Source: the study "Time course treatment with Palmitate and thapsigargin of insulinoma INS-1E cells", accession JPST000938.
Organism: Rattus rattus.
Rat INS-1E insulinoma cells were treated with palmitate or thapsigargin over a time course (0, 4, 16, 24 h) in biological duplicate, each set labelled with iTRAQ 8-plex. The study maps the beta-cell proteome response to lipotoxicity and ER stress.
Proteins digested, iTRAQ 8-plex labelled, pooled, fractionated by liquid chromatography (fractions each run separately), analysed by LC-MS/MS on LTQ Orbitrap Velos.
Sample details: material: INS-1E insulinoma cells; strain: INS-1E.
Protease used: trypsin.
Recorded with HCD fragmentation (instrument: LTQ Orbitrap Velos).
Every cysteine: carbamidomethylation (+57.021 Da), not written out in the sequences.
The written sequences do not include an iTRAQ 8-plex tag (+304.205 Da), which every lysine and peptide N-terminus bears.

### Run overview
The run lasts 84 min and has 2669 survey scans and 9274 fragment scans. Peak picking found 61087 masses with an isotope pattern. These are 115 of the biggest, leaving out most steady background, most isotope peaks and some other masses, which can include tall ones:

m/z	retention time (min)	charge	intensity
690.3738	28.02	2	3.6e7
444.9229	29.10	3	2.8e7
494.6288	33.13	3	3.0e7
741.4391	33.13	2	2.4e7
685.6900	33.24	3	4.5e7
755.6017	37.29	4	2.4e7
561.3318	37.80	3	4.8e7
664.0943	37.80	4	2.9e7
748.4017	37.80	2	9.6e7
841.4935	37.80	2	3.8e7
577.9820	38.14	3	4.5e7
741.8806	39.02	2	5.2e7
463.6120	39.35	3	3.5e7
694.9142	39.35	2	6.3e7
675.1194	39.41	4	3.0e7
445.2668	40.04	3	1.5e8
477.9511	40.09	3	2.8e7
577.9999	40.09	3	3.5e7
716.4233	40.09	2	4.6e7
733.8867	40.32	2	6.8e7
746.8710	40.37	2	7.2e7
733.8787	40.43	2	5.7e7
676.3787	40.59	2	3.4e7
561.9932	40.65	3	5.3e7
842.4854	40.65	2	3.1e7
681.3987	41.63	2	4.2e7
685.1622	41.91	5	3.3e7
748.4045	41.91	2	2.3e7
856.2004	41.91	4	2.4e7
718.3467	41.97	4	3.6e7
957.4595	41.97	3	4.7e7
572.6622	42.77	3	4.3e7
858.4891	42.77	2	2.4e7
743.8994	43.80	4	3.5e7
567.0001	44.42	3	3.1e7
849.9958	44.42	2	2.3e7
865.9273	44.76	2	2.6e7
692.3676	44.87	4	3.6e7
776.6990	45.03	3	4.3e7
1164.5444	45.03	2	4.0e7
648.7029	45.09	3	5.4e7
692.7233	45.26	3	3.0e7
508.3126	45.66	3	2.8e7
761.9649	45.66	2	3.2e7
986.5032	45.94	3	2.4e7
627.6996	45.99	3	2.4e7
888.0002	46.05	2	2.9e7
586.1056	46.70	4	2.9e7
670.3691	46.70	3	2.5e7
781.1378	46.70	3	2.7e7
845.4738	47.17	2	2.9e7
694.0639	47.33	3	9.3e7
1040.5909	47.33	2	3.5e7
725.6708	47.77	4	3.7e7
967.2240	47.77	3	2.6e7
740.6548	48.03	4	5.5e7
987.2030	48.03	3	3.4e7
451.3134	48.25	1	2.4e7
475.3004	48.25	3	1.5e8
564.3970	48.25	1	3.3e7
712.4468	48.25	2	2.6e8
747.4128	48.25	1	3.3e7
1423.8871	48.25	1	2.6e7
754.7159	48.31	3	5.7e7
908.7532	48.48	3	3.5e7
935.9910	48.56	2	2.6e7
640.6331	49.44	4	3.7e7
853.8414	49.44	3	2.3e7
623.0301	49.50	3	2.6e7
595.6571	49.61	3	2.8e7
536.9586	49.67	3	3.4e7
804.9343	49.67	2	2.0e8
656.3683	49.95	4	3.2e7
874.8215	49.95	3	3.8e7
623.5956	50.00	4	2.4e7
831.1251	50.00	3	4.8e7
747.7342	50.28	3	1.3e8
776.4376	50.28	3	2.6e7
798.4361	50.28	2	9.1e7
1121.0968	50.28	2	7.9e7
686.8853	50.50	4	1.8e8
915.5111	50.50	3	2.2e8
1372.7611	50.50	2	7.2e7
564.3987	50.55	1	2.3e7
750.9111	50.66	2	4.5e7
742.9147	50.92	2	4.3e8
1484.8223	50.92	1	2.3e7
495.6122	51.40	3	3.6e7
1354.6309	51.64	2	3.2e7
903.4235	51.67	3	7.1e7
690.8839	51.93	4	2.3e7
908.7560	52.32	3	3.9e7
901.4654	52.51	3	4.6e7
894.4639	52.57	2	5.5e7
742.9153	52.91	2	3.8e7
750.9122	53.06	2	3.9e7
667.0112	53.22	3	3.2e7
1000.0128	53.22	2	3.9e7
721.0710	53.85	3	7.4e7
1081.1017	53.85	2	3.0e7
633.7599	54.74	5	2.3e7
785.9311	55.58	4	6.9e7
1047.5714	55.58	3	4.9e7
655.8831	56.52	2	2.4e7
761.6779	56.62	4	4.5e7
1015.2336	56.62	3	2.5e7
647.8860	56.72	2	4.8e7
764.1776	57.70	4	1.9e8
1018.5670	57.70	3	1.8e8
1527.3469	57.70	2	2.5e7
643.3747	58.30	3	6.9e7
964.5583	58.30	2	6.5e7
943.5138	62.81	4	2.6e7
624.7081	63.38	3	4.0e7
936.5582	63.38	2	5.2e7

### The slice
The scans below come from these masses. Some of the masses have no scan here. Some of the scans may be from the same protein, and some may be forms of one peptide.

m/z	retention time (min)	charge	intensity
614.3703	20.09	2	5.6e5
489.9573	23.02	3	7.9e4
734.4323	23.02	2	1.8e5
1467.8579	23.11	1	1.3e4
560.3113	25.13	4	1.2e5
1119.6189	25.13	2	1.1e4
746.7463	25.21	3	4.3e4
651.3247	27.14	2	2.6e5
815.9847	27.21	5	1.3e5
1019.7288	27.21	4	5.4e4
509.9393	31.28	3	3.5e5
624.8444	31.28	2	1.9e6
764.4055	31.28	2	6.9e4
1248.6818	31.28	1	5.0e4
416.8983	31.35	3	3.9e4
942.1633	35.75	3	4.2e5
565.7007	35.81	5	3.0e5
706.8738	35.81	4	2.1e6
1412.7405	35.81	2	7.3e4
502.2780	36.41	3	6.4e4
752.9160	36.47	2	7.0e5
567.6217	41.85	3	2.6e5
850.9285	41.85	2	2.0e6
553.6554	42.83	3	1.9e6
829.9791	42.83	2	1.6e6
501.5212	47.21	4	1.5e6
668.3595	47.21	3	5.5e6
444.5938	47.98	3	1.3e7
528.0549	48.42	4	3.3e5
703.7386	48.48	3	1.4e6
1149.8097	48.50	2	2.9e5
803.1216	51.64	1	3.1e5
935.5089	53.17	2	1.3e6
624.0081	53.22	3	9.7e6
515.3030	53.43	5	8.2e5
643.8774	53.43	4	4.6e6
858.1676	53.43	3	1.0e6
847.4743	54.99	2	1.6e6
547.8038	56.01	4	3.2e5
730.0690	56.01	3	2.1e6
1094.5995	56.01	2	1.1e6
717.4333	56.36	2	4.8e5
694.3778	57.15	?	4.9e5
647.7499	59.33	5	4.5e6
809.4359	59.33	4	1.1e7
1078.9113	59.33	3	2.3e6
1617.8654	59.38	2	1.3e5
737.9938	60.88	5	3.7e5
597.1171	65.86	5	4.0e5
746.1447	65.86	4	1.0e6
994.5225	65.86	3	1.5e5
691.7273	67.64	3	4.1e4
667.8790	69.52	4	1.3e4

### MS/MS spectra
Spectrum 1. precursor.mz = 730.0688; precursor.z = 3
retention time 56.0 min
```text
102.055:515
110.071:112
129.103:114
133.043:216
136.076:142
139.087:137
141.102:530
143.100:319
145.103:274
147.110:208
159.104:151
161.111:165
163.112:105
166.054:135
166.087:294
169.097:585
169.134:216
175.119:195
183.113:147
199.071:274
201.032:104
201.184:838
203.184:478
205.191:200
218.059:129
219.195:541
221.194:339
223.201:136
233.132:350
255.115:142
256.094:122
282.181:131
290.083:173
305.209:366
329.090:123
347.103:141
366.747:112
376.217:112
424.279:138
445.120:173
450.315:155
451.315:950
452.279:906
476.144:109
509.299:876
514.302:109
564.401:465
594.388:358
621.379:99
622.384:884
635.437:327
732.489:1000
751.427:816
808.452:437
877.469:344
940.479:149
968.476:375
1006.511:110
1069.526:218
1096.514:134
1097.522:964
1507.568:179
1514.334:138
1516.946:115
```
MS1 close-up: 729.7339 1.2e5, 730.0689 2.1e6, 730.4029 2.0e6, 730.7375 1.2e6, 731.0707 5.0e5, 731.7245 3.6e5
Interpreted peaks: 102.055 imm. E, 133.043 imm. C(cam), 141.102 internal-PA-CO, 169.097 internal-PA, 218.059 internal-GC, 282.181 internal-IPA, 290.083 internal-CE, 305.209 cleaved tag, 329.090 internal-EGC-H2O, 347.103 internal-EGC, 366.747 y4++, 424.279 a1+, 451.315 y1+, 452.279 b1+, 476.144 internal-EGCE, 509.299 b2+, 564.401 y2+, 594.388 a3+, 622.384 b3+, 635.437 y3+, 732.489 y4+, 751.427 b4+, 808.452 b5+, 940.479 a6+, 968.476 b6+, 1069.526 a7+, 1097.522 b7+
Plausible peptides:
1. FGLEGCEVM[+15.9949]IPALK - 99%
Protein: 2-oxoglutarate dehydrogenase-like, mitochondrial (Ogdhl, D3ZQD3, Rattus norvegicus)

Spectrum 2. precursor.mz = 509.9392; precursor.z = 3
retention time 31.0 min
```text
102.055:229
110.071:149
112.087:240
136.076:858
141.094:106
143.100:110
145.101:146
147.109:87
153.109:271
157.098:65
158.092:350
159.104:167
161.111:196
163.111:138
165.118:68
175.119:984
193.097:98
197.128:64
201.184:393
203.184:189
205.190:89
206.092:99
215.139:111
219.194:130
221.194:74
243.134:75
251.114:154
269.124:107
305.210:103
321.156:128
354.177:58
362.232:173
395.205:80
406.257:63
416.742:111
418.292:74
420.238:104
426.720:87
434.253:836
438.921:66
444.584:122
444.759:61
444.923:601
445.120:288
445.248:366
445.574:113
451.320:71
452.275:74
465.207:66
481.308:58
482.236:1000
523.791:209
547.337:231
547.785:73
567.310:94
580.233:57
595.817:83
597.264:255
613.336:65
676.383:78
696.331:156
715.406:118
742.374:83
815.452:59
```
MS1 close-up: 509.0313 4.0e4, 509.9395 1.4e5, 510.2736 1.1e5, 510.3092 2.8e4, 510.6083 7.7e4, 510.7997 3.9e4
Interpreted peaks: 102.055 imm. E, 112.087 imm. R-NH3, 136.076 imm. Y, 158.092 y1-NH3+, 175.119 y1+, 215.139 internal-LE-CO, 243.134 internal-LE, 305.210 cleaved tag, 321.156 y2-NH3+, 395.205 y3+, 406.257 a1+, 416.742 b4++, 426.720 y7++, 434.253 b1+, 465.207 y4-NH3+, 482.236 y4+, 523.791 b6++, 547.337 b2+, 547.785 y9++, 567.310 b7++, 580.233 y5-NH3+, 595.817 b8++, 597.264 y5+, 676.383 b3+, 696.331 y6+, 815.452 b4-NH3+
Plausible peptides:
1. ELERVDSGYR - 99%
Protein: Glutaryl-CoA dehydrogenase, mitochondrial (Gcdh, A6IY64, Rattus norvegicus)

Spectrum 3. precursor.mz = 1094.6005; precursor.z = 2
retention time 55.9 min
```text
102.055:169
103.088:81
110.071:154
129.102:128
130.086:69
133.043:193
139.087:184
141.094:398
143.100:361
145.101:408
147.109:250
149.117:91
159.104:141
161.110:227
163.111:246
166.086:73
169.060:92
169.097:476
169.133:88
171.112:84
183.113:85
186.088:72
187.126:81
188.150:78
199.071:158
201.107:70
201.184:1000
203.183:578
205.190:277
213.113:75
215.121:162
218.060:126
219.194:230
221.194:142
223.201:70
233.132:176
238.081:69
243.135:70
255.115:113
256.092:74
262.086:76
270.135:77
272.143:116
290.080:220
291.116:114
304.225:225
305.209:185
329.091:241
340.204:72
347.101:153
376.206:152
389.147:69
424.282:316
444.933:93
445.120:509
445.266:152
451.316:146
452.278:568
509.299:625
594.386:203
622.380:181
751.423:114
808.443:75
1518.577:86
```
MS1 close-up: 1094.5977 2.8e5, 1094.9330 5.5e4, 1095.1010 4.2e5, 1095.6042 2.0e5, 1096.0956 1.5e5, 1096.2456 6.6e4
Same neutral mass as scan 1, in a different charge state and at about the same time. Recurring here: scan 1's b1+, b2+, b3+, b4+, b5+ and y1+.
Interpreted peaks: 102.055 imm. E, 133.043 imm. C(cam), 305.209 cleaved tag, 424.282 a1+, 451.316 y1+, 452.278 b1+, 509.299 b2+, 594.386 a3+, 622.380 b3+, 751.423 b4+, 808.443 b5+
Plausible peptides:
1. FGLEGCEVM[+15.9949]IPALK - 90%
Protein: 2-oxoglutarate dehydrogenase-like, mitochondrial (Ogdhl, D3ZQD3, Rattus norvegicus)

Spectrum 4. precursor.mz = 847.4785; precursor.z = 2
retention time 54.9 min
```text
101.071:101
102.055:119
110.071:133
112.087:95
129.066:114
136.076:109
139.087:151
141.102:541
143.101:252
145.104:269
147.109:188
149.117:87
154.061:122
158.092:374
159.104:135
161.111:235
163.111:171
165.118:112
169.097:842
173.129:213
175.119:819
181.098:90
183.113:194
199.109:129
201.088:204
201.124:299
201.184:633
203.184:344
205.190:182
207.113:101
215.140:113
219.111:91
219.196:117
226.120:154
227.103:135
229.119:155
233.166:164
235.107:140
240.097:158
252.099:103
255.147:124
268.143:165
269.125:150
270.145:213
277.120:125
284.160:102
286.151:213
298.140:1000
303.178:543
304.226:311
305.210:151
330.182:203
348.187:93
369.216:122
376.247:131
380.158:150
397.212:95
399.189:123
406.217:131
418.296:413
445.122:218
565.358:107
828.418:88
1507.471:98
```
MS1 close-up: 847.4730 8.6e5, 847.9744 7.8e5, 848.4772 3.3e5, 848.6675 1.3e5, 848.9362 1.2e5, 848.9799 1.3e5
Interpreted peaks: none
Plausible peptides: no confident match

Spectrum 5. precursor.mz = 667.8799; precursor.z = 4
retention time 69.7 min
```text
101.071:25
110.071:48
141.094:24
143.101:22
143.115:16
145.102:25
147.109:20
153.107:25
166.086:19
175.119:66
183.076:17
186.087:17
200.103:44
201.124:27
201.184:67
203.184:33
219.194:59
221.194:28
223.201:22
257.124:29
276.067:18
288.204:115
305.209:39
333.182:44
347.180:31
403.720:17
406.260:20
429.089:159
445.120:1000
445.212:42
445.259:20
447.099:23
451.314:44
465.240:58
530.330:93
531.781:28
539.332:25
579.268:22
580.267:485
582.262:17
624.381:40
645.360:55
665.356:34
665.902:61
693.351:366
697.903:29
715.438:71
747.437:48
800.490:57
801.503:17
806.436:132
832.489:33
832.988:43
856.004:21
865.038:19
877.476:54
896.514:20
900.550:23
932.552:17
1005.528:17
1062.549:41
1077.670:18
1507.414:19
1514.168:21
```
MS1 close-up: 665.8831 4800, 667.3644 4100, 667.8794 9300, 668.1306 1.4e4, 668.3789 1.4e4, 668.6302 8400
Interpreted peaks: 101.071 imm. Q, 175.119 y1+, 186.087 internal-QG, 200.103 internal-AQ, 257.124 internal-AQG, 288.204 y2+, 305.209 cleaved tag, 465.240 b1+, 530.330 y4+, 539.332 y6++, 580.267 b2+, 624.381 y8++, 645.360 y5+, 665.356 a3+, 665.902 y9-CH4SO++, 693.351 b3+, 697.903 y9++, 715.438 y10-CH4SO++, 747.437 y10++, 800.490 y12-CH4SO++, 806.436 b4+, 832.489 y12++, 832.988 y12++ 13C, 877.476 b5+, 896.514 y13++, 1005.528 b6+, 1062.549 b7+, 1077.670 y6+
Plausible peptides:
1. CDIIAQGIVM[+15.9949]AVKDLEIR - 99%
Protein: Succinate--CoA ligase [ADP-forming] subunit beta, mitochondrial (Sucla2, A0A8I6A1U8, Rattus norvegicus)

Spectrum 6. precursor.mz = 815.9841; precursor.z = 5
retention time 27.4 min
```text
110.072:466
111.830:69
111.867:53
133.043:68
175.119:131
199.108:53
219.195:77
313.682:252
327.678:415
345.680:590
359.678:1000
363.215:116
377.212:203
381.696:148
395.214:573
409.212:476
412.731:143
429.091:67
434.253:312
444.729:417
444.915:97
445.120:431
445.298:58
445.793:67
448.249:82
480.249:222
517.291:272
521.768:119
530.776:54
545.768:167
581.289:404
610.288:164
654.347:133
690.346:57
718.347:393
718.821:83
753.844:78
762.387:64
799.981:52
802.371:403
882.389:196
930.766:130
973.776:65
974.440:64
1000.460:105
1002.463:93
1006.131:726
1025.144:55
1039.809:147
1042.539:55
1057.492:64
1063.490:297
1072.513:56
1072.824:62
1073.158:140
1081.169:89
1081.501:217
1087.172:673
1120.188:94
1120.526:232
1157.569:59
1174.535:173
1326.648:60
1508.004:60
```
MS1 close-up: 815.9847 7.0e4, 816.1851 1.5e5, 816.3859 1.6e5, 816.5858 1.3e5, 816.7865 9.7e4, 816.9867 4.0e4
Interpreted peaks: 110.072 imm. H, 133.043 imm. C(cam), 175.119 y1+, 199.108 internal-TP, 359.678 b3++, 381.696 y7++, 409.212 b4++, 434.253 b1+, 444.729 b5++, 480.249 b6++, 517.291 b2-CH4SO+, 521.768 b7-H2O++, 530.776 b7++, 545.768 y11++, 581.289 b2+, 610.288 y12++, 654.347 b3-CH4SO+, 690.346 a3+, 718.347 b3+, 753.844 y15++, 762.387 y7+, 802.371 y16++, 882.389 y17++, 930.766 y27+++, 973.776 y28+++, 1002.463 y10-NH3+, 1006.131 y29+++, 1039.809 y30+++, 1042.539 b7-H2O+, 1063.490 y31+++, 1072.513 y11-H2O+, 1087.172 y32+++, 1120.188 y33+++, 1120.526 y33+++ 13C, 1174.535 y23++
Plausible peptides:
1. EM[+15.9949]HVAATPETNARPSETAVCPASEEAAGETGGSRER - 90%
Protein: Transforming, acidic coiled-coil containing protein 2 (Tacc2, A0A0G2K598, Rattus norvegicus)

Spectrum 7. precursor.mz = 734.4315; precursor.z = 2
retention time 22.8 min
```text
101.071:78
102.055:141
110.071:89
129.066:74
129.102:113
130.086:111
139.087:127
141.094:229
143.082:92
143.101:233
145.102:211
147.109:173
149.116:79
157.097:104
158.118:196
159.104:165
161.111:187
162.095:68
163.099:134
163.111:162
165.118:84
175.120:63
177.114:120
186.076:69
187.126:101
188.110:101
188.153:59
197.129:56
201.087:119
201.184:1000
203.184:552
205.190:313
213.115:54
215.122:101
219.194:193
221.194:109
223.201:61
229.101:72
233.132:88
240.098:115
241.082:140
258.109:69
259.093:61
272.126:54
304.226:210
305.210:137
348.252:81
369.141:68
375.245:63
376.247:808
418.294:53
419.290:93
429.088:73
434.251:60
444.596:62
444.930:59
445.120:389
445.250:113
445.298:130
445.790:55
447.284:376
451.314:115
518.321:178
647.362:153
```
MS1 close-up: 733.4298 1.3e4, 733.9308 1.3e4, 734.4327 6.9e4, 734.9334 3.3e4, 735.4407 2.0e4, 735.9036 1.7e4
Interpreted peaks: 101.071 imm. Q, 102.055 imm. E, 305.210 cleaved tag, 348.252 a1+, 376.247 b1+, 419.290 a2+, 447.284 b2+, 451.314 y1+, 518.321 b3+, 647.362 b4+
Plausible peptides:
1. AAAEEQIK - 99%
Protein: Importin 9 (Ipo9, D4A857, Rattus norvegicus)

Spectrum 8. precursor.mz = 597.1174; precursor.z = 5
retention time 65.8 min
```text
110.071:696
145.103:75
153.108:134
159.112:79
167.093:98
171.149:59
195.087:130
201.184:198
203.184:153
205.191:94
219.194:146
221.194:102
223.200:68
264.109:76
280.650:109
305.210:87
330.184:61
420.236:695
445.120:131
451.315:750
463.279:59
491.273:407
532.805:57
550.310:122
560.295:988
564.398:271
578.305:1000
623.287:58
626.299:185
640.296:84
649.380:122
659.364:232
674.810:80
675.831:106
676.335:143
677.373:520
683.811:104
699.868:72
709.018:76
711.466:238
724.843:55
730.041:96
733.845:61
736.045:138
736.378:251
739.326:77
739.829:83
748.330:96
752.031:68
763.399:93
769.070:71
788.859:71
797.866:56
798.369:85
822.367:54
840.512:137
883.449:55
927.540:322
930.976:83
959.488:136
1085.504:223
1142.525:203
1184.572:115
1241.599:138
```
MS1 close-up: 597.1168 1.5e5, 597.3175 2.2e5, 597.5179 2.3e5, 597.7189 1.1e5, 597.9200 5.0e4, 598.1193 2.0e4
Interpreted peaks: 110.071 imm. H, 167.093 internal-GH-CO, 195.087 internal-GH, 305.210 cleaved tag, 420.236 b1+, 451.315 y1+, 463.279 a2+, 491.273 b2+, 532.805 y6++, 550.310 a3+, 560.295 b3-H2O+, 564.398 y2+, 578.305 b3+, 649.380 a4+, 659.364 b4-H2O+, 677.373 b4+, 699.868 b10++, 711.466 y3+, 736.045 y16+++, 736.378 y16+++ 13C, 769.070 y17+++, 840.512 y4+, 927.540 y5+, 930.976 b14++, 959.488 b15++
Plausible peptides:
1. DASVVGFFRDLFSDGHSEFLK - 99%
Protein: Protein disulfide-isomerase A3 (Pdia3, P11598, Rattus norvegicus)

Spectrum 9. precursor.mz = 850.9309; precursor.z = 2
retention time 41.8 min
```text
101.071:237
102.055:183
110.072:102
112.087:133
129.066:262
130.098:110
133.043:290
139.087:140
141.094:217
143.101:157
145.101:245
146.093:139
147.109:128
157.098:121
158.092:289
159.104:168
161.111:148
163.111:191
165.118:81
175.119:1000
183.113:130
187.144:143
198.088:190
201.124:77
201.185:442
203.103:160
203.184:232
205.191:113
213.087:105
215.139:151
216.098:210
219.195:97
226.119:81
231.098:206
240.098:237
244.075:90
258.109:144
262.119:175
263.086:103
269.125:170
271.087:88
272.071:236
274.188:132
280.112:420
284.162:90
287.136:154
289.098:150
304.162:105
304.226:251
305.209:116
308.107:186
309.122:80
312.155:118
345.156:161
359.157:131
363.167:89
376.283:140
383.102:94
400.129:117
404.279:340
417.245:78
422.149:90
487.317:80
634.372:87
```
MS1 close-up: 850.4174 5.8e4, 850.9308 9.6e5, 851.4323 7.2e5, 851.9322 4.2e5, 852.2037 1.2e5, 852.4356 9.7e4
Interpreted peaks: 101.071 imm. Q, 102.055 imm. E, 112.087 imm. R-NH3, 133.043 imm. C(cam), 158.092 y1-NH3+, 175.119 y1+, 287.136 y2-NH3+, 304.162 y2+, 305.209 cleaved tag, 345.156 internal-FNT-H2O, 359.157 internal-TEQ, 363.167 internal-FNT, 376.283 a1+, 404.279 b1+, 417.245 y3+, 422.149 internal-CFN, 487.317 b2-H2O+, 634.372 b3+
Plausible peptides:
1. VTEQCFNTLER - 99%
Protein: Integrator complex subunit 10 (Ints10, A0ABK0M081, Rattus norvegicus)

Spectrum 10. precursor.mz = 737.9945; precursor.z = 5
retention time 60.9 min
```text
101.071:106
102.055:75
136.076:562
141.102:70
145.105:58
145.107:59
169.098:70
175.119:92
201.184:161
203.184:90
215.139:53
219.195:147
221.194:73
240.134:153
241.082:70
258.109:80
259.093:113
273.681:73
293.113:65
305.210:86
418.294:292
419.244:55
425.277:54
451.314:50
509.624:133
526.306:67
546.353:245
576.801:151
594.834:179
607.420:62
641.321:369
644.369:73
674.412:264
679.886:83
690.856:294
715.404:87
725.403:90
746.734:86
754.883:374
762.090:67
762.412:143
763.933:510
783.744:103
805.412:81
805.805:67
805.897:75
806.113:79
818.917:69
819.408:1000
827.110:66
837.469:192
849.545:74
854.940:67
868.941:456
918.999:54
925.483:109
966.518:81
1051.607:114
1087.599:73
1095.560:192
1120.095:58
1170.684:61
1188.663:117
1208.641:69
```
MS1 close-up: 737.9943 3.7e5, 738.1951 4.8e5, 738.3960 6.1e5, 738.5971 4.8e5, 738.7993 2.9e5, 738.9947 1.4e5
Interpreted peaks: 101.071 imm. Q, 102.055 imm. E, 136.076 imm. Y, 141.102 internal-PA-CO, 169.098 internal-PA, 175.119 y1+, 240.134 internal-PAA, 258.109 internal-QE, 305.210 cleaved tag, 425.277 y4++, 509.624 y11+++, 526.306 y6++, 576.801 b7++, 594.834 y7++, 607.420 y2+, 641.321 b8++, 644.369 y8++, 679.886 y9++, 690.856 b9++, 715.404 y10++, 754.883 b10++, 763.933 y11++, 819.408 b11++, 837.469 y12++, 849.545 y4+, 868.941 b12++, 918.999 y13++, 925.483 b13++, 1051.607 y6+, 1188.663 y7+
Plausible peptides:
1. NSDRLFDEVQEVIYFPAAVHSDLEKR - 99%
Protein: Secernin 3 (Scrn3, A0A0G2K189, Rattus norvegicus)

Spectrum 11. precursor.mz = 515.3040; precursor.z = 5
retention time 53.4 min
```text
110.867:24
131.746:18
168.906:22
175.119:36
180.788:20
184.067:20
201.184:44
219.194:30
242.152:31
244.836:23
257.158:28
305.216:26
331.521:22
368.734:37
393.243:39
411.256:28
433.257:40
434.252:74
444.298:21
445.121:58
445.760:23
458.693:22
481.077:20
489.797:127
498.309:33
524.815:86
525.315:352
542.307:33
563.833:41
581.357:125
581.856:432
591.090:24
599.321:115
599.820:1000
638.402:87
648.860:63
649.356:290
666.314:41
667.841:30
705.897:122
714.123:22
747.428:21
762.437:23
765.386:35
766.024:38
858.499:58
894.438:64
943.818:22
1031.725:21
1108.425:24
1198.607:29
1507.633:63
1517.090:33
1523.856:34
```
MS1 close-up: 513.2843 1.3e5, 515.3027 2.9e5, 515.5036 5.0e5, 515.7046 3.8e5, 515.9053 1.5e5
Interpreted peaks: 305.216 cleaved tag, 368.734 y3++, 433.257 y4++, 434.252 b1+, 489.797 y5++, 525.315 y6++, 542.307 b7++, 581.856 y7++, 599.820 b8++, 638.402 y8++, 649.356 b9++, 666.314 internal-PRAPED, 705.897 b10++, 762.437 b11++, 858.499 y12++, 1523.856 b11+
Plausible peptides:
1. EVPRAPEDVILALEERK - 99%
Protein: U6 small nuclear RNA (adenine-(43)-N(6))-methyltransferase (Mettl16, D3Z9M1, Rattus norvegicus)

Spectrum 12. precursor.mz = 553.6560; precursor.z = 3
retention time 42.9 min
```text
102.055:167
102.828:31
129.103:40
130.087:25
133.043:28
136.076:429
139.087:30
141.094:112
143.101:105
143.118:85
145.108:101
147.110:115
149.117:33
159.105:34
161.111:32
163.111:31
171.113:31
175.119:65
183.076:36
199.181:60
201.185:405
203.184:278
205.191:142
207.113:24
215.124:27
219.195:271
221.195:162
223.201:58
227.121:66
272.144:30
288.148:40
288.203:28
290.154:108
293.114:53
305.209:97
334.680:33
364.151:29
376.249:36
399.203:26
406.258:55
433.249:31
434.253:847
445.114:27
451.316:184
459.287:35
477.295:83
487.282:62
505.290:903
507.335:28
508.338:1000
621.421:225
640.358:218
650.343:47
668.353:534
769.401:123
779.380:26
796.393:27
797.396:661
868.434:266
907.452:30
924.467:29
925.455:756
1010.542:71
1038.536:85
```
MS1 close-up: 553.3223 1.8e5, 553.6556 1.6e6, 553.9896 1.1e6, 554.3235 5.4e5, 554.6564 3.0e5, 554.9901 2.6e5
Interpreted peaks: 102.055 imm. E, 136.076 imm. Y, 143.118 internal-GL-CO, 171.113 internal-GL, 293.114 internal-YE, 305.209 cleaved tag, 364.151 internal-AYE, 406.258 a1+, 434.253 b1+, 451.316 y1+, 477.295 a2+, 487.282 b2-H2O+, 505.290 b2+, 508.338 y2+, 621.421 y3+, 640.358 a3+, 650.343 b3-H2O+, 668.353 b3+, 769.401 a4+, 779.380 b4-H2O+, 797.396 b4+, 868.434 b5+, 925.455 b6+, 1010.542 a7+, 1038.536 b7+
Plausible peptides:
1. EAYEAGLIGK - 99%
Protein: NADH dehydrogenase [ubiquinone] flavoprotein 1, mitochondrial (Ndufv1, A0A8I6ALF5, Rattus norvegicus)

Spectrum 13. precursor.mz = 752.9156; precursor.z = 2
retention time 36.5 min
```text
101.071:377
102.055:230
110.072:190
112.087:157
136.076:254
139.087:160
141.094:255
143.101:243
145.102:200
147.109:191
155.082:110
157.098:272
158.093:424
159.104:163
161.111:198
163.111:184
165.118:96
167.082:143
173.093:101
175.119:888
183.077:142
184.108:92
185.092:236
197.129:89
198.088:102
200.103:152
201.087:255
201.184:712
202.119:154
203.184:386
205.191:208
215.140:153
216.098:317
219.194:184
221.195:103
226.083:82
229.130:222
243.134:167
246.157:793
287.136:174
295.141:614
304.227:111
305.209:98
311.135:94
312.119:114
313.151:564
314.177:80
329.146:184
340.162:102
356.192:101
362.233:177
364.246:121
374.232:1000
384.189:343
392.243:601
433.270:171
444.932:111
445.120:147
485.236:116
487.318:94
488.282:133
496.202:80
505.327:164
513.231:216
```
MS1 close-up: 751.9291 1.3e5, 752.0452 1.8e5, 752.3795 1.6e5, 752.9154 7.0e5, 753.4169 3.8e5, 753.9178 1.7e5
Interpreted peaks: 101.071 imm. Q, 102.055 imm. E, 112.087 imm. R-NH3, 158.093 y1-NH3+, 175.119 y1+, 229.130 y2-NH3+, 246.157 y2+, 287.136 internal-SQA, 295.141 internal-PSQ-H2O, 305.209 cleaved tag, 311.135 internal-QAE-H2O, 313.151 internal-PSQ, 329.146 internal-QAE, 364.246 a1+, 384.189 internal-PSQA, 392.243 b1+, 487.318 b2-H2O+, 488.282 y4+, 505.327 b2+, 513.231 internal-PSQAE
Plausible peptides:
1. SIPSQAEIEAR - 99%
Protein: Zinc finger FYVE-type containing 19 (Zfyve19, A0A8I6GL48, Rattus norvegicus)

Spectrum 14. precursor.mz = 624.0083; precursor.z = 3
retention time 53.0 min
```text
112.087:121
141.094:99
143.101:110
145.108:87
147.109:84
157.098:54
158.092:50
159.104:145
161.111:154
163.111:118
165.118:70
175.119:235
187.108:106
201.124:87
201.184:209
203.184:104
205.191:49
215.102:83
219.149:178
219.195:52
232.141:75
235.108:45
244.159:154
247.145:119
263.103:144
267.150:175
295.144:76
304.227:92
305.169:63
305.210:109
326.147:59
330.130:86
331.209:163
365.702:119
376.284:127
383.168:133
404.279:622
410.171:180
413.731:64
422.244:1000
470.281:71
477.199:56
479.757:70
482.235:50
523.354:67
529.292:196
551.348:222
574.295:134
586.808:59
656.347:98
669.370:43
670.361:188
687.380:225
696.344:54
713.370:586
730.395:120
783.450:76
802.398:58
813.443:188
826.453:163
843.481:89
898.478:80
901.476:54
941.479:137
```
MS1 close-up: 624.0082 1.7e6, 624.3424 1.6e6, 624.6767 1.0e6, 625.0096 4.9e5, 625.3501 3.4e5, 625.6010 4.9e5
Interpreted peaks: 112.087 imm. R-NH3, 157.098 internal-VG, 158.092 y1-NH3+, 175.119 y1+, 187.108 internal-DV-CO, 215.102 internal-DV, 232.141 y2+, 235.108 internal-FD-CO, 244.159 y4++, 263.103 internal-FD, 267.150 internal-FF-CO, 295.144 internal-FF, 305.210 cleaved tag, 330.130 internal-DVD, 331.209 y3+, 365.702 y7++, 376.284 a1+, 404.279 b1+, 410.171 internal-FFD, 413.731 y8-NH3++, 422.244 y8++, 470.281 y4-NH3+, 477.199 internal-FDVD, 479.757 y9++, 523.354 a2+, 529.292 y10++, 551.348 b2+, 586.808 y11++, 656.347 y6-NH3+, 713.370 y7-NH3+, 730.395 y7+, 813.443 b4+, 826.453 y8-NH3+, 843.481 y8+, 941.479 y9-NH3+
Plausible peptides:
1. VFFDVDIGGERVGR - 99%
Protein: Peptidyl-prolyl cis-trans isomerase D (Ppid, Q6DGG0, Rattus norvegicus)

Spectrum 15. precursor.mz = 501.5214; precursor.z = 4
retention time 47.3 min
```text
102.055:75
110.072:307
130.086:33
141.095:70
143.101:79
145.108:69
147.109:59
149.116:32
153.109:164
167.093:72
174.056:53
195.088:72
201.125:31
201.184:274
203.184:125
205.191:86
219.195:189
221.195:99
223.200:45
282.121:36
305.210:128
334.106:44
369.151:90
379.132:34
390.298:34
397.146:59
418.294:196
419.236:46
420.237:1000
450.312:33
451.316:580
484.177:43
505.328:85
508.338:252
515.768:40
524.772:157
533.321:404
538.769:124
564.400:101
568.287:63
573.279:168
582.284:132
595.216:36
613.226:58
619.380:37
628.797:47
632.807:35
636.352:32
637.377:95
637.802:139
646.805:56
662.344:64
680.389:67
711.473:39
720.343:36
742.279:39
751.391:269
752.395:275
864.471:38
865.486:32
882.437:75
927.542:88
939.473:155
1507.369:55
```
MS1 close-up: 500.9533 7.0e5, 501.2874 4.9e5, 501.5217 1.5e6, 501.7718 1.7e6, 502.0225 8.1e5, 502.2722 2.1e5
Relative to scan 8, the neutral mass is about 978.49 Da lighter. Shared peaks include that scan's b1+, y1+, y2+, y3+ and y5+.
Interpreted peaks: 102.055 imm. E, 110.072 imm. H, 167.093 internal-GH-CO, 195.088 internal-GH, 282.121 internal-GHS, 305.210 cleaved tag, 397.146 internal-SDGH, 420.237 b1+, 451.316 y1+, 505.328 a2+, 533.321 b2+, 538.769 b7++, 564.400 y2+, 573.279 b8-H2O++, 582.284 b8++, 637.802 b9-H2O++, 646.805 b9++, 662.344 y9++, 680.389 b3+, 711.473 y3+, 720.343 b10++, 927.542 y5+, 939.473 b6+
Plausible peptides:
1. DLFSDGHSEFLK - 99%
Protein: Protein disulfide-isomerase A3 (Pdia3, P11598, Rattus norvegicus)

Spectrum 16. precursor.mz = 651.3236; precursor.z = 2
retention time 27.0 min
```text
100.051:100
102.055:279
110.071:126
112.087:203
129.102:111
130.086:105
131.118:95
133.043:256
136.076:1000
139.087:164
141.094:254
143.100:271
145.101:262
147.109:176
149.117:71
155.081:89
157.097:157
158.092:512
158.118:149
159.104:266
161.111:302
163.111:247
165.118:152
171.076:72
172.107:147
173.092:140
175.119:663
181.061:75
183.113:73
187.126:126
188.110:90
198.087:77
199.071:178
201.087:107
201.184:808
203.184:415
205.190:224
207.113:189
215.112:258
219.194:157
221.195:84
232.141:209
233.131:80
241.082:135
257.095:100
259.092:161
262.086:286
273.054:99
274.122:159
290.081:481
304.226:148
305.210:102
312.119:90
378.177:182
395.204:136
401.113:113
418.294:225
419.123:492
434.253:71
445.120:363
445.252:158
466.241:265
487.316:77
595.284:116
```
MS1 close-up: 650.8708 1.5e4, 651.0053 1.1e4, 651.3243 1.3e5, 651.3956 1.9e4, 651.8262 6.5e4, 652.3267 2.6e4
Interpreted peaks: 102.055 imm. E, 112.087 imm. R-NH3, 133.043 imm. C(cam), 136.076 imm. Y, 158.092 y1-NH3+, 175.119 y1+, 215.112 y2-NH3+, 232.141 y2+, 305.210 cleaved tag, 378.177 y3-NH3+, 395.204 y3+, 401.113 internal-CEE-H2O, 418.294 b1+, 419.123 internal-CEE, 466.241 y4+, 595.284 y5+
Plausible peptides:
1. ICEEAYGR - 99%
Protein: 2-oxoglutarate dehydrogenase-like, mitochondrial (Ogdhl, D3ZQD3, Rattus norvegicus)

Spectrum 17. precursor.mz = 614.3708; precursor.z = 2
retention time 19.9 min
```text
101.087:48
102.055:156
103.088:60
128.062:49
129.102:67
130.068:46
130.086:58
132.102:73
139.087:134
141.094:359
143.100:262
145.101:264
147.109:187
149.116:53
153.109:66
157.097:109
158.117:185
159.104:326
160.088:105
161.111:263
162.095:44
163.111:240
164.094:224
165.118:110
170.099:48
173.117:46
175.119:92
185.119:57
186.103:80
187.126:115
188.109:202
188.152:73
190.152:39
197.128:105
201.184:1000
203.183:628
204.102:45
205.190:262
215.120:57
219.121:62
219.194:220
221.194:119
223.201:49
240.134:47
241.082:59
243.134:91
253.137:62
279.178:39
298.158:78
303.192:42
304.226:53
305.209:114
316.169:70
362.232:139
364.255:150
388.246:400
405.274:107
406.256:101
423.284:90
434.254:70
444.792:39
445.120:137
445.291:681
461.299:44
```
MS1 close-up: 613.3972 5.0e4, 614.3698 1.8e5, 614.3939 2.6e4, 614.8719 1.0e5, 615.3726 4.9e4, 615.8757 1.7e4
Interpreted peaks: none
Plausible peptides: unidentified

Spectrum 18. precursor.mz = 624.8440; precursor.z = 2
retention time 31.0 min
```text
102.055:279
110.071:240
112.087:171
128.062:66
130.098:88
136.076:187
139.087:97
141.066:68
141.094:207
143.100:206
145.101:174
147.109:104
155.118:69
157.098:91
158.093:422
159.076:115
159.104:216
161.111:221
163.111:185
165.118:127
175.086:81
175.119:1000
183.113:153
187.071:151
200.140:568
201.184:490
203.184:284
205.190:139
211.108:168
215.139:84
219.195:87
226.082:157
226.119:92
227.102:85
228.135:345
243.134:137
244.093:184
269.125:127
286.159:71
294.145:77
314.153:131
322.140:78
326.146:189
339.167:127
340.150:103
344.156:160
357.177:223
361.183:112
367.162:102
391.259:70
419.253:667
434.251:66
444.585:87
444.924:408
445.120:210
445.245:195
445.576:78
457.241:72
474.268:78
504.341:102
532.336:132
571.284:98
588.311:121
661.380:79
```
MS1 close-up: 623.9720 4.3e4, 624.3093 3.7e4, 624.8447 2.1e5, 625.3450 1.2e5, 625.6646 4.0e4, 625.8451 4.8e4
Interpreted peaks: 102.055 imm. E, 112.087 imm. R-NH3, 158.093 y1-NH3+, 175.119 y1+, 339.167 internal-LEN-H2O, 344.156 y3-NH3+, 357.177 internal-LEN, 361.183 y3+, 391.259 a1+, 419.253 b1+, 457.241 y4-NH3+, 474.268 y4+, 504.341 a2+, 532.336 b2+, 571.284 y5-NH3+, 588.311 y5+, 661.380 b3+
Plausible peptides:
1. NLENLGER - 99%
Protein: Small ribosomal subunit protein bS6m (Mrps6, F1M6D0, Rattus norvegicus)

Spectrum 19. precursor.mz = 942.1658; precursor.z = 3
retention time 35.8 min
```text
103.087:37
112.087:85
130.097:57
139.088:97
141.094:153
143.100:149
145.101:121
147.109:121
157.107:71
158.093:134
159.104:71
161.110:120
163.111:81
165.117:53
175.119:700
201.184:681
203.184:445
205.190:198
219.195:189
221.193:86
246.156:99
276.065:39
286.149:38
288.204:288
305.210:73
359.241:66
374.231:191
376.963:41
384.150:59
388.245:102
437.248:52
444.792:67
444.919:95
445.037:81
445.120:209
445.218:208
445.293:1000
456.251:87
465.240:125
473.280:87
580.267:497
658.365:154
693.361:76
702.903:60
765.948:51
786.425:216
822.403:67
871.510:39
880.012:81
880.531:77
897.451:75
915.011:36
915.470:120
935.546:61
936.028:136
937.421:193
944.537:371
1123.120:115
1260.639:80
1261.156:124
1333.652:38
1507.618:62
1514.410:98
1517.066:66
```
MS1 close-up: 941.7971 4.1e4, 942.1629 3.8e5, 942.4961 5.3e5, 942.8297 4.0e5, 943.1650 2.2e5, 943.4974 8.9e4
Interpreted peaks: 112.087 imm. R-NH3, 157.107 y1-H2O+, 158.093 y1-NH3+, 175.119 y1+, 246.156 y2+, 305.210 cleaved tag, 359.241 y3+, 437.248 a1+, 456.251 y4-NH3+, 465.240 b1+, 473.280 y4+, 580.267 b2+, 658.365 y6+, 693.361 b3+, 702.903 y10++, 786.425 y7+, 822.403 b4+, 871.510 y13-NH3++, 880.012 y13++, 897.451 y8-H2O+, 915.470 y8+, 935.546 y14-H2O++, 936.028 y14-NH3++, 937.421 b5+, 944.537 y14++, 1123.120 y17++
Plausible peptides:
1. CDLEDERVVGKEQGQNLAR - 99%
Protein: Ras-related protein Rap-1b (Rap1b, Q62636, Rattus norvegicus) (or a close relative)

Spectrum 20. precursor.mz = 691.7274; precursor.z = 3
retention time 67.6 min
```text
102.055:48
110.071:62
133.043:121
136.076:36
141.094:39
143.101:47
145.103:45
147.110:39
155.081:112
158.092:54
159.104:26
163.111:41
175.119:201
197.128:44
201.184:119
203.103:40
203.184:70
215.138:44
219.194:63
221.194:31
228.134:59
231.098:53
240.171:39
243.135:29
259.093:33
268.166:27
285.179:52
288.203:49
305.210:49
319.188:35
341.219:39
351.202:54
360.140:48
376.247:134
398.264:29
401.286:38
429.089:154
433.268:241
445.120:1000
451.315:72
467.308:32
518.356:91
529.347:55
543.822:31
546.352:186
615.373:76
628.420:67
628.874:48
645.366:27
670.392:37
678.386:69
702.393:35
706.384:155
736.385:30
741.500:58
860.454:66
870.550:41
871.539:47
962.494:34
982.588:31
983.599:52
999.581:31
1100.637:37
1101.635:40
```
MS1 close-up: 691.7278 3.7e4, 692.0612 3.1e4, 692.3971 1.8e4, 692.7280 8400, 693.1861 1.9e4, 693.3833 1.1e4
Interpreted peaks: 102.055 imm. E, 133.043 imm. C(cam), 158.092 y1-NH3+, 175.119 y1+, 268.166 internal-PGL, 288.203 y2+, 305.210 cleaved tag, 341.219 internal-IVQ, 360.140 internal-TEE, 376.247 b1+, 401.286 y3+, 433.268 b2+, 518.356 a3+, 529.347 y4+, 546.352 b3+, 628.420 y5+, 678.386 a4+, 706.384 b4+, 741.500 y6+, 860.454 b6+, 870.550 y7+, 999.581 y8+, 1100.637 y9+, 1101.635 y9+ 13C
Plausible peptides:
1. AGLCPGLTEEIVQLLR - 99%
Protein: Ring finger and FYVE-like domain containing E3 ubiquitin protein ligase (Rad51d, A0A8L2Q4J8, Rattus norvegicus)

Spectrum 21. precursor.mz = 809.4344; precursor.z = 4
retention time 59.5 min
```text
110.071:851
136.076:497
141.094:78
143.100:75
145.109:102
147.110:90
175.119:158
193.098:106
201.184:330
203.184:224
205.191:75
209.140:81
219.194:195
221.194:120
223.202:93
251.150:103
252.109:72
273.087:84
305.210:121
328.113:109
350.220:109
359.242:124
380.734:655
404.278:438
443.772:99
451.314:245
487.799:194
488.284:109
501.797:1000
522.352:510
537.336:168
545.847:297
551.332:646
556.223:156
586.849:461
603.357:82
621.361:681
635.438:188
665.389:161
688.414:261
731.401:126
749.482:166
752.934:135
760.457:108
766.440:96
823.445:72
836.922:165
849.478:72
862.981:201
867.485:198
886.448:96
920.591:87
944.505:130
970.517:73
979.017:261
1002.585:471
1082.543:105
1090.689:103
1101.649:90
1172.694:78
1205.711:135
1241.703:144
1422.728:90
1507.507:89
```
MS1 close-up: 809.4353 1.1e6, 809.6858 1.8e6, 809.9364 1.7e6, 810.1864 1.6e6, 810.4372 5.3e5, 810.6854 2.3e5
Interpreted peaks: 110.071 imm. H, 136.076 imm. Y, 305.210 cleaved tag, 328.113 internal-PDD, 350.220 internal-LHV, 404.278 b1+, 443.772 y5++, 451.314 y1+, 522.352 y2+, 556.223 internal-PDDLD, 635.438 y3+, 665.389 b3+, 749.482 y4+, 766.440 b4+, 836.922 b12++, 849.478 b5-H2O+, 867.485 b5+, 886.448 b13++, 1422.728 b10+
Plausible peptides:
1. VFNTTPDDLDLHVIYDVSHNIAK - 99%
Protein: RNA-splicing ligase RtcB homolog (Rtcb, Q6AYT3, Rattus norvegicus)

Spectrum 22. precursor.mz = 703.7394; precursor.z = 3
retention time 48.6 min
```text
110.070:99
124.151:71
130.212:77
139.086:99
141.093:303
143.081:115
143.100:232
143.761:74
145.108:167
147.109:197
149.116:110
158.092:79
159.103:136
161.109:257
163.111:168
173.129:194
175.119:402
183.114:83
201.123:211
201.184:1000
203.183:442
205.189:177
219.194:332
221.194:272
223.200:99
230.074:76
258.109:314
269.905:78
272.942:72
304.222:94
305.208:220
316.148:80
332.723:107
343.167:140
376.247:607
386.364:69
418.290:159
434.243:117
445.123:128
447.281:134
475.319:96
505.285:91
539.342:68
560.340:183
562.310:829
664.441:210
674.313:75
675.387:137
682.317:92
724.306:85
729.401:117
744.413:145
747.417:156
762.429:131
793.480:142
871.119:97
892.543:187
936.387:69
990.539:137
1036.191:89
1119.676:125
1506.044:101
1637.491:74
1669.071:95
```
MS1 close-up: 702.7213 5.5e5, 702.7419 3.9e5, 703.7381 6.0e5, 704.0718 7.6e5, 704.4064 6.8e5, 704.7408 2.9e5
Interpreted peaks: 158.092 y1-NH3+, 175.119 y1+, 305.208 cleaved tag, 316.148 internal-DIS, 332.723 y3++, 376.247 b1+, 447.281 b2+, 560.340 y7++, 562.310 b3+, 664.441 y3+, 675.387 b4+, 744.413 b5-H2O+, 762.429 b5+, 793.480 y4+, 892.543 y5+, 990.539 b7+, 1119.676 y7+
Plausible peptides:
1. AADISLDNLVEGKR - 99%
Protein: TP53-binding protein 1 (Tp53bp1, F1M842, Rattus norvegicus)

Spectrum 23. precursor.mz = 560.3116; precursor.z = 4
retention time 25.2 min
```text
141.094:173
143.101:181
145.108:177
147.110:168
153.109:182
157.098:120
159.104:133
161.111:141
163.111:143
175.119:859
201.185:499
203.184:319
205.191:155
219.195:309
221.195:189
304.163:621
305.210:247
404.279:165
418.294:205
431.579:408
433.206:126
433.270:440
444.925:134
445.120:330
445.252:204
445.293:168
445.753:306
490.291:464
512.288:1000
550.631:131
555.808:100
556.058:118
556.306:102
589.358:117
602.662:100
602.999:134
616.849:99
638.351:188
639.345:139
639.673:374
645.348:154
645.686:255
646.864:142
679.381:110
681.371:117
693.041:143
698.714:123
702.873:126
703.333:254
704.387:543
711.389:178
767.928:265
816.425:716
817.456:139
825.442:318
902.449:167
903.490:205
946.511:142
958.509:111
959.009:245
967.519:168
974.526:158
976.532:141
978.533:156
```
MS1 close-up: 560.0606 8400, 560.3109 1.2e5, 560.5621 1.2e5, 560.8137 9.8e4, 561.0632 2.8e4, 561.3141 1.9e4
Interpreted peaks: 157.098 internal-GV, 175.119 y1+, 304.163 y2+, 305.210 cleaved tag, 431.579 y8+++, 433.206 y3+, 433.270 b1+, 490.291 b2+, 512.288 y10+++, 550.631 y11+++, 555.808 precursor-H2O++++, 556.058 precursor-NH3++++, 556.306 precursor-NH3++++ 13C, 589.358 b3+, 638.351 y8-NH3++, 645.686 b12+++, 646.864 y8++, 702.873 y9-NH3++, 704.387 b4+, 711.389 y9++, 767.928 y10++, 816.425 y11-H2O++, 817.456 b5+, 825.442 y11++, 946.511 b6+, 976.532 y5-H2O+
Plausible peptides:
1. QGVDIEAARKEEER - 99%
Protein: Protein phosphatase 1 regulatory subunit 12A (Ppp1r12a, Q10728, Rattus norvegicus)

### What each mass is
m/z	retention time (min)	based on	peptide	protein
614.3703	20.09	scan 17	no label	-
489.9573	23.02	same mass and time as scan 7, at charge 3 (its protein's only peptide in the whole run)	AAAEEQIK	Ipo9 (rests on one peptide)
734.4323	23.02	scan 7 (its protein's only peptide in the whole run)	AAAEEQIK	Ipo9 (rests on one peptide)
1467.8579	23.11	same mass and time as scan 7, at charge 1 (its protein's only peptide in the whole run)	AAAEEQIK	Ipo9 (rests on one peptide)
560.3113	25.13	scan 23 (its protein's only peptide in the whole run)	QGVDIEAARKEEER	Ppp1r12a (rests on one peptide)
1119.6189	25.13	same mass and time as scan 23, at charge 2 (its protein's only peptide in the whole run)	QGVDIEAARKEEER	Ppp1r12a (rests on one peptide)
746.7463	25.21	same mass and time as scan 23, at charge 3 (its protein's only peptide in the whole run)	QGVDIEAARKEEER	Ppp1r12a (rests on one peptide)
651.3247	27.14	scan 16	ICEEAYGR	Ogdhl
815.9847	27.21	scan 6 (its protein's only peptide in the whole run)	EM[+15.9949]HVAATPETNARPSETAVCPASEEAAGETGGSRER	Tacc2 (rests on one peptide)
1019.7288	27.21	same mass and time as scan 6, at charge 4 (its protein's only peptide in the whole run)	EM[+15.9949]HVAATPETNARPSETAVCPASEEAAGETGGSRER	Tacc2 (rests on one peptide)
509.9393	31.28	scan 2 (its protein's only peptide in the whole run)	ELERVDSGYR	Gcdh (rests on one peptide)
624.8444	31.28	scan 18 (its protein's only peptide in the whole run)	NLENLGER	Mrps6 (rests on one peptide)
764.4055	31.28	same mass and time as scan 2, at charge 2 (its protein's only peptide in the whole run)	ELERVDSGYR	Gcdh (rests on one peptide)
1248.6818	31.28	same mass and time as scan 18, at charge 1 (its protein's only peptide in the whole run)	NLENLGER	Mrps6 (rests on one peptide)
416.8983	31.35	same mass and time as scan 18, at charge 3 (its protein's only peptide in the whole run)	NLENLGER	Mrps6 (rests on one peptide)
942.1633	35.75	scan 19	CDLEDERVVGKEQGQNLAR	Rap1b (or a close relative)
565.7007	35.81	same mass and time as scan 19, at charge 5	CDLEDERVVGKEQGQNLAR	Rap1b (or a close relative)
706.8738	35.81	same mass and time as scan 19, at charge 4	CDLEDERVVGKEQGQNLAR	Rap1b (or a close relative)
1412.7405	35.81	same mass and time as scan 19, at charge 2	CDLEDERVVGKEQGQNLAR	Rap1b (or a close relative)
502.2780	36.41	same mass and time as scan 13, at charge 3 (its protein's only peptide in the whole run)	SIPSQAEIEAR	Zfyve19 (rests on one peptide)
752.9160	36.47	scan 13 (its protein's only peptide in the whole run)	SIPSQAEIEAR	Zfyve19 (rests on one peptide)
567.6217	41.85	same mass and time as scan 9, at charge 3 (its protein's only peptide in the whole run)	VTEQCFNTLER	Ints10 (rests on one peptide)
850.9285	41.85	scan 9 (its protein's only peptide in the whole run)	VTEQCFNTLER	Ints10 (rests on one peptide)
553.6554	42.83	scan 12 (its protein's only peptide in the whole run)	EAYEAGLIGK	Ndufv1 (rests on one peptide)
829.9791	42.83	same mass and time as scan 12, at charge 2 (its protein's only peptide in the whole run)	EAYEAGLIGK	Ndufv1 (rests on one peptide)
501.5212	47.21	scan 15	DLFSDGHSEFLK	Pdia3
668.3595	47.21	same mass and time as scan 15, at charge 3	DLFSDGHSEFLK	Pdia3
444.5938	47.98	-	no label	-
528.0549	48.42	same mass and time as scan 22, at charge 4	AADISLDNLVEGKR	Tp53bp1
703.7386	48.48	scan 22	AADISLDNLVEGKR	Tp53bp1
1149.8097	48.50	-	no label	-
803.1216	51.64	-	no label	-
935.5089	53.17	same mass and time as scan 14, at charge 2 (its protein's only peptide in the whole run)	VFFDVDIGGERVGR	Ppid (rests on one peptide)
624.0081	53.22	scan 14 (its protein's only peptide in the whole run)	VFFDVDIGGERVGR	Ppid (rests on one peptide)
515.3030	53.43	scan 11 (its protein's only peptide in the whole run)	EVPRAPEDVILALEERK	Mettl16 (rests on one peptide)
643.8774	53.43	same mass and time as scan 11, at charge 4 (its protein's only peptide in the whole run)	EVPRAPEDVILALEERK	Mettl16 (rests on one peptide)
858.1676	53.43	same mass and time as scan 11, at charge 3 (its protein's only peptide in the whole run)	EVPRAPEDVILALEERK	Mettl16 (rests on one peptide)
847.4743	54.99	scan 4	no label	-
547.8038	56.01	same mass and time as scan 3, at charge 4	FGLEGCEVM[+15.9949]IPALK	Ogdhl
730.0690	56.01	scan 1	FGLEGCEVM[+15.9949]IPALK	Ogdhl
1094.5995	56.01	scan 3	FGLEGCEVM[+15.9949]IPALK	Ogdhl
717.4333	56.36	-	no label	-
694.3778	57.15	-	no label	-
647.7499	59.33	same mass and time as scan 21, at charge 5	VFNTTPDDLDLHVIYDVSHNIAK	Rtcb
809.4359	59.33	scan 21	VFNTTPDDLDLHVIYDVSHNIAK	Rtcb
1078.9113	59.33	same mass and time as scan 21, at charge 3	VFNTTPDDLDLHVIYDVSHNIAK	Rtcb
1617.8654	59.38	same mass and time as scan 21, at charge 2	VFNTTPDDLDLHVIYDVSHNIAK	Rtcb
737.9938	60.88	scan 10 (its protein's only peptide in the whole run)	NSDRLFDEVQEVIYFPAAVHSDLEKR	Scrn3 (rests on one peptide)
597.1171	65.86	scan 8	DASVVGFFRDLFSDGHSEFLK	Pdia3
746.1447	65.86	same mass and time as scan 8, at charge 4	DASVVGFFRDLFSDGHSEFLK	Pdia3
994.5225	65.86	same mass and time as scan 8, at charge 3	DASVVGFFRDLFSDGHSEFLK	Pdia3
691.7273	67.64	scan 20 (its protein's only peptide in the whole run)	AGLCPGLTEEIVQLLR	Rad51d (rests on one peptide)
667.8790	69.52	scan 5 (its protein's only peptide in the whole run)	CDIIAQGIVM[+15.9949]AVKDLEIR	Sucla2 (rests on one peptide)

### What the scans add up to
- Scans 1, 3 and 16: 2 peptides of 2-oxoglutarate dehydrogenase-like, mitochondrial (Ogdhl, D3ZQD3, Rattus norvegicus). These scans cover residues 265-278 and 552-559 of its 1010 residues.
- Scans 8 and 15: 2 peptides of Protein disulfide-isomerase A3 (Pdia3, P11598, Rattus norvegicus). These scans cover residues 153-173 of its 505 residues.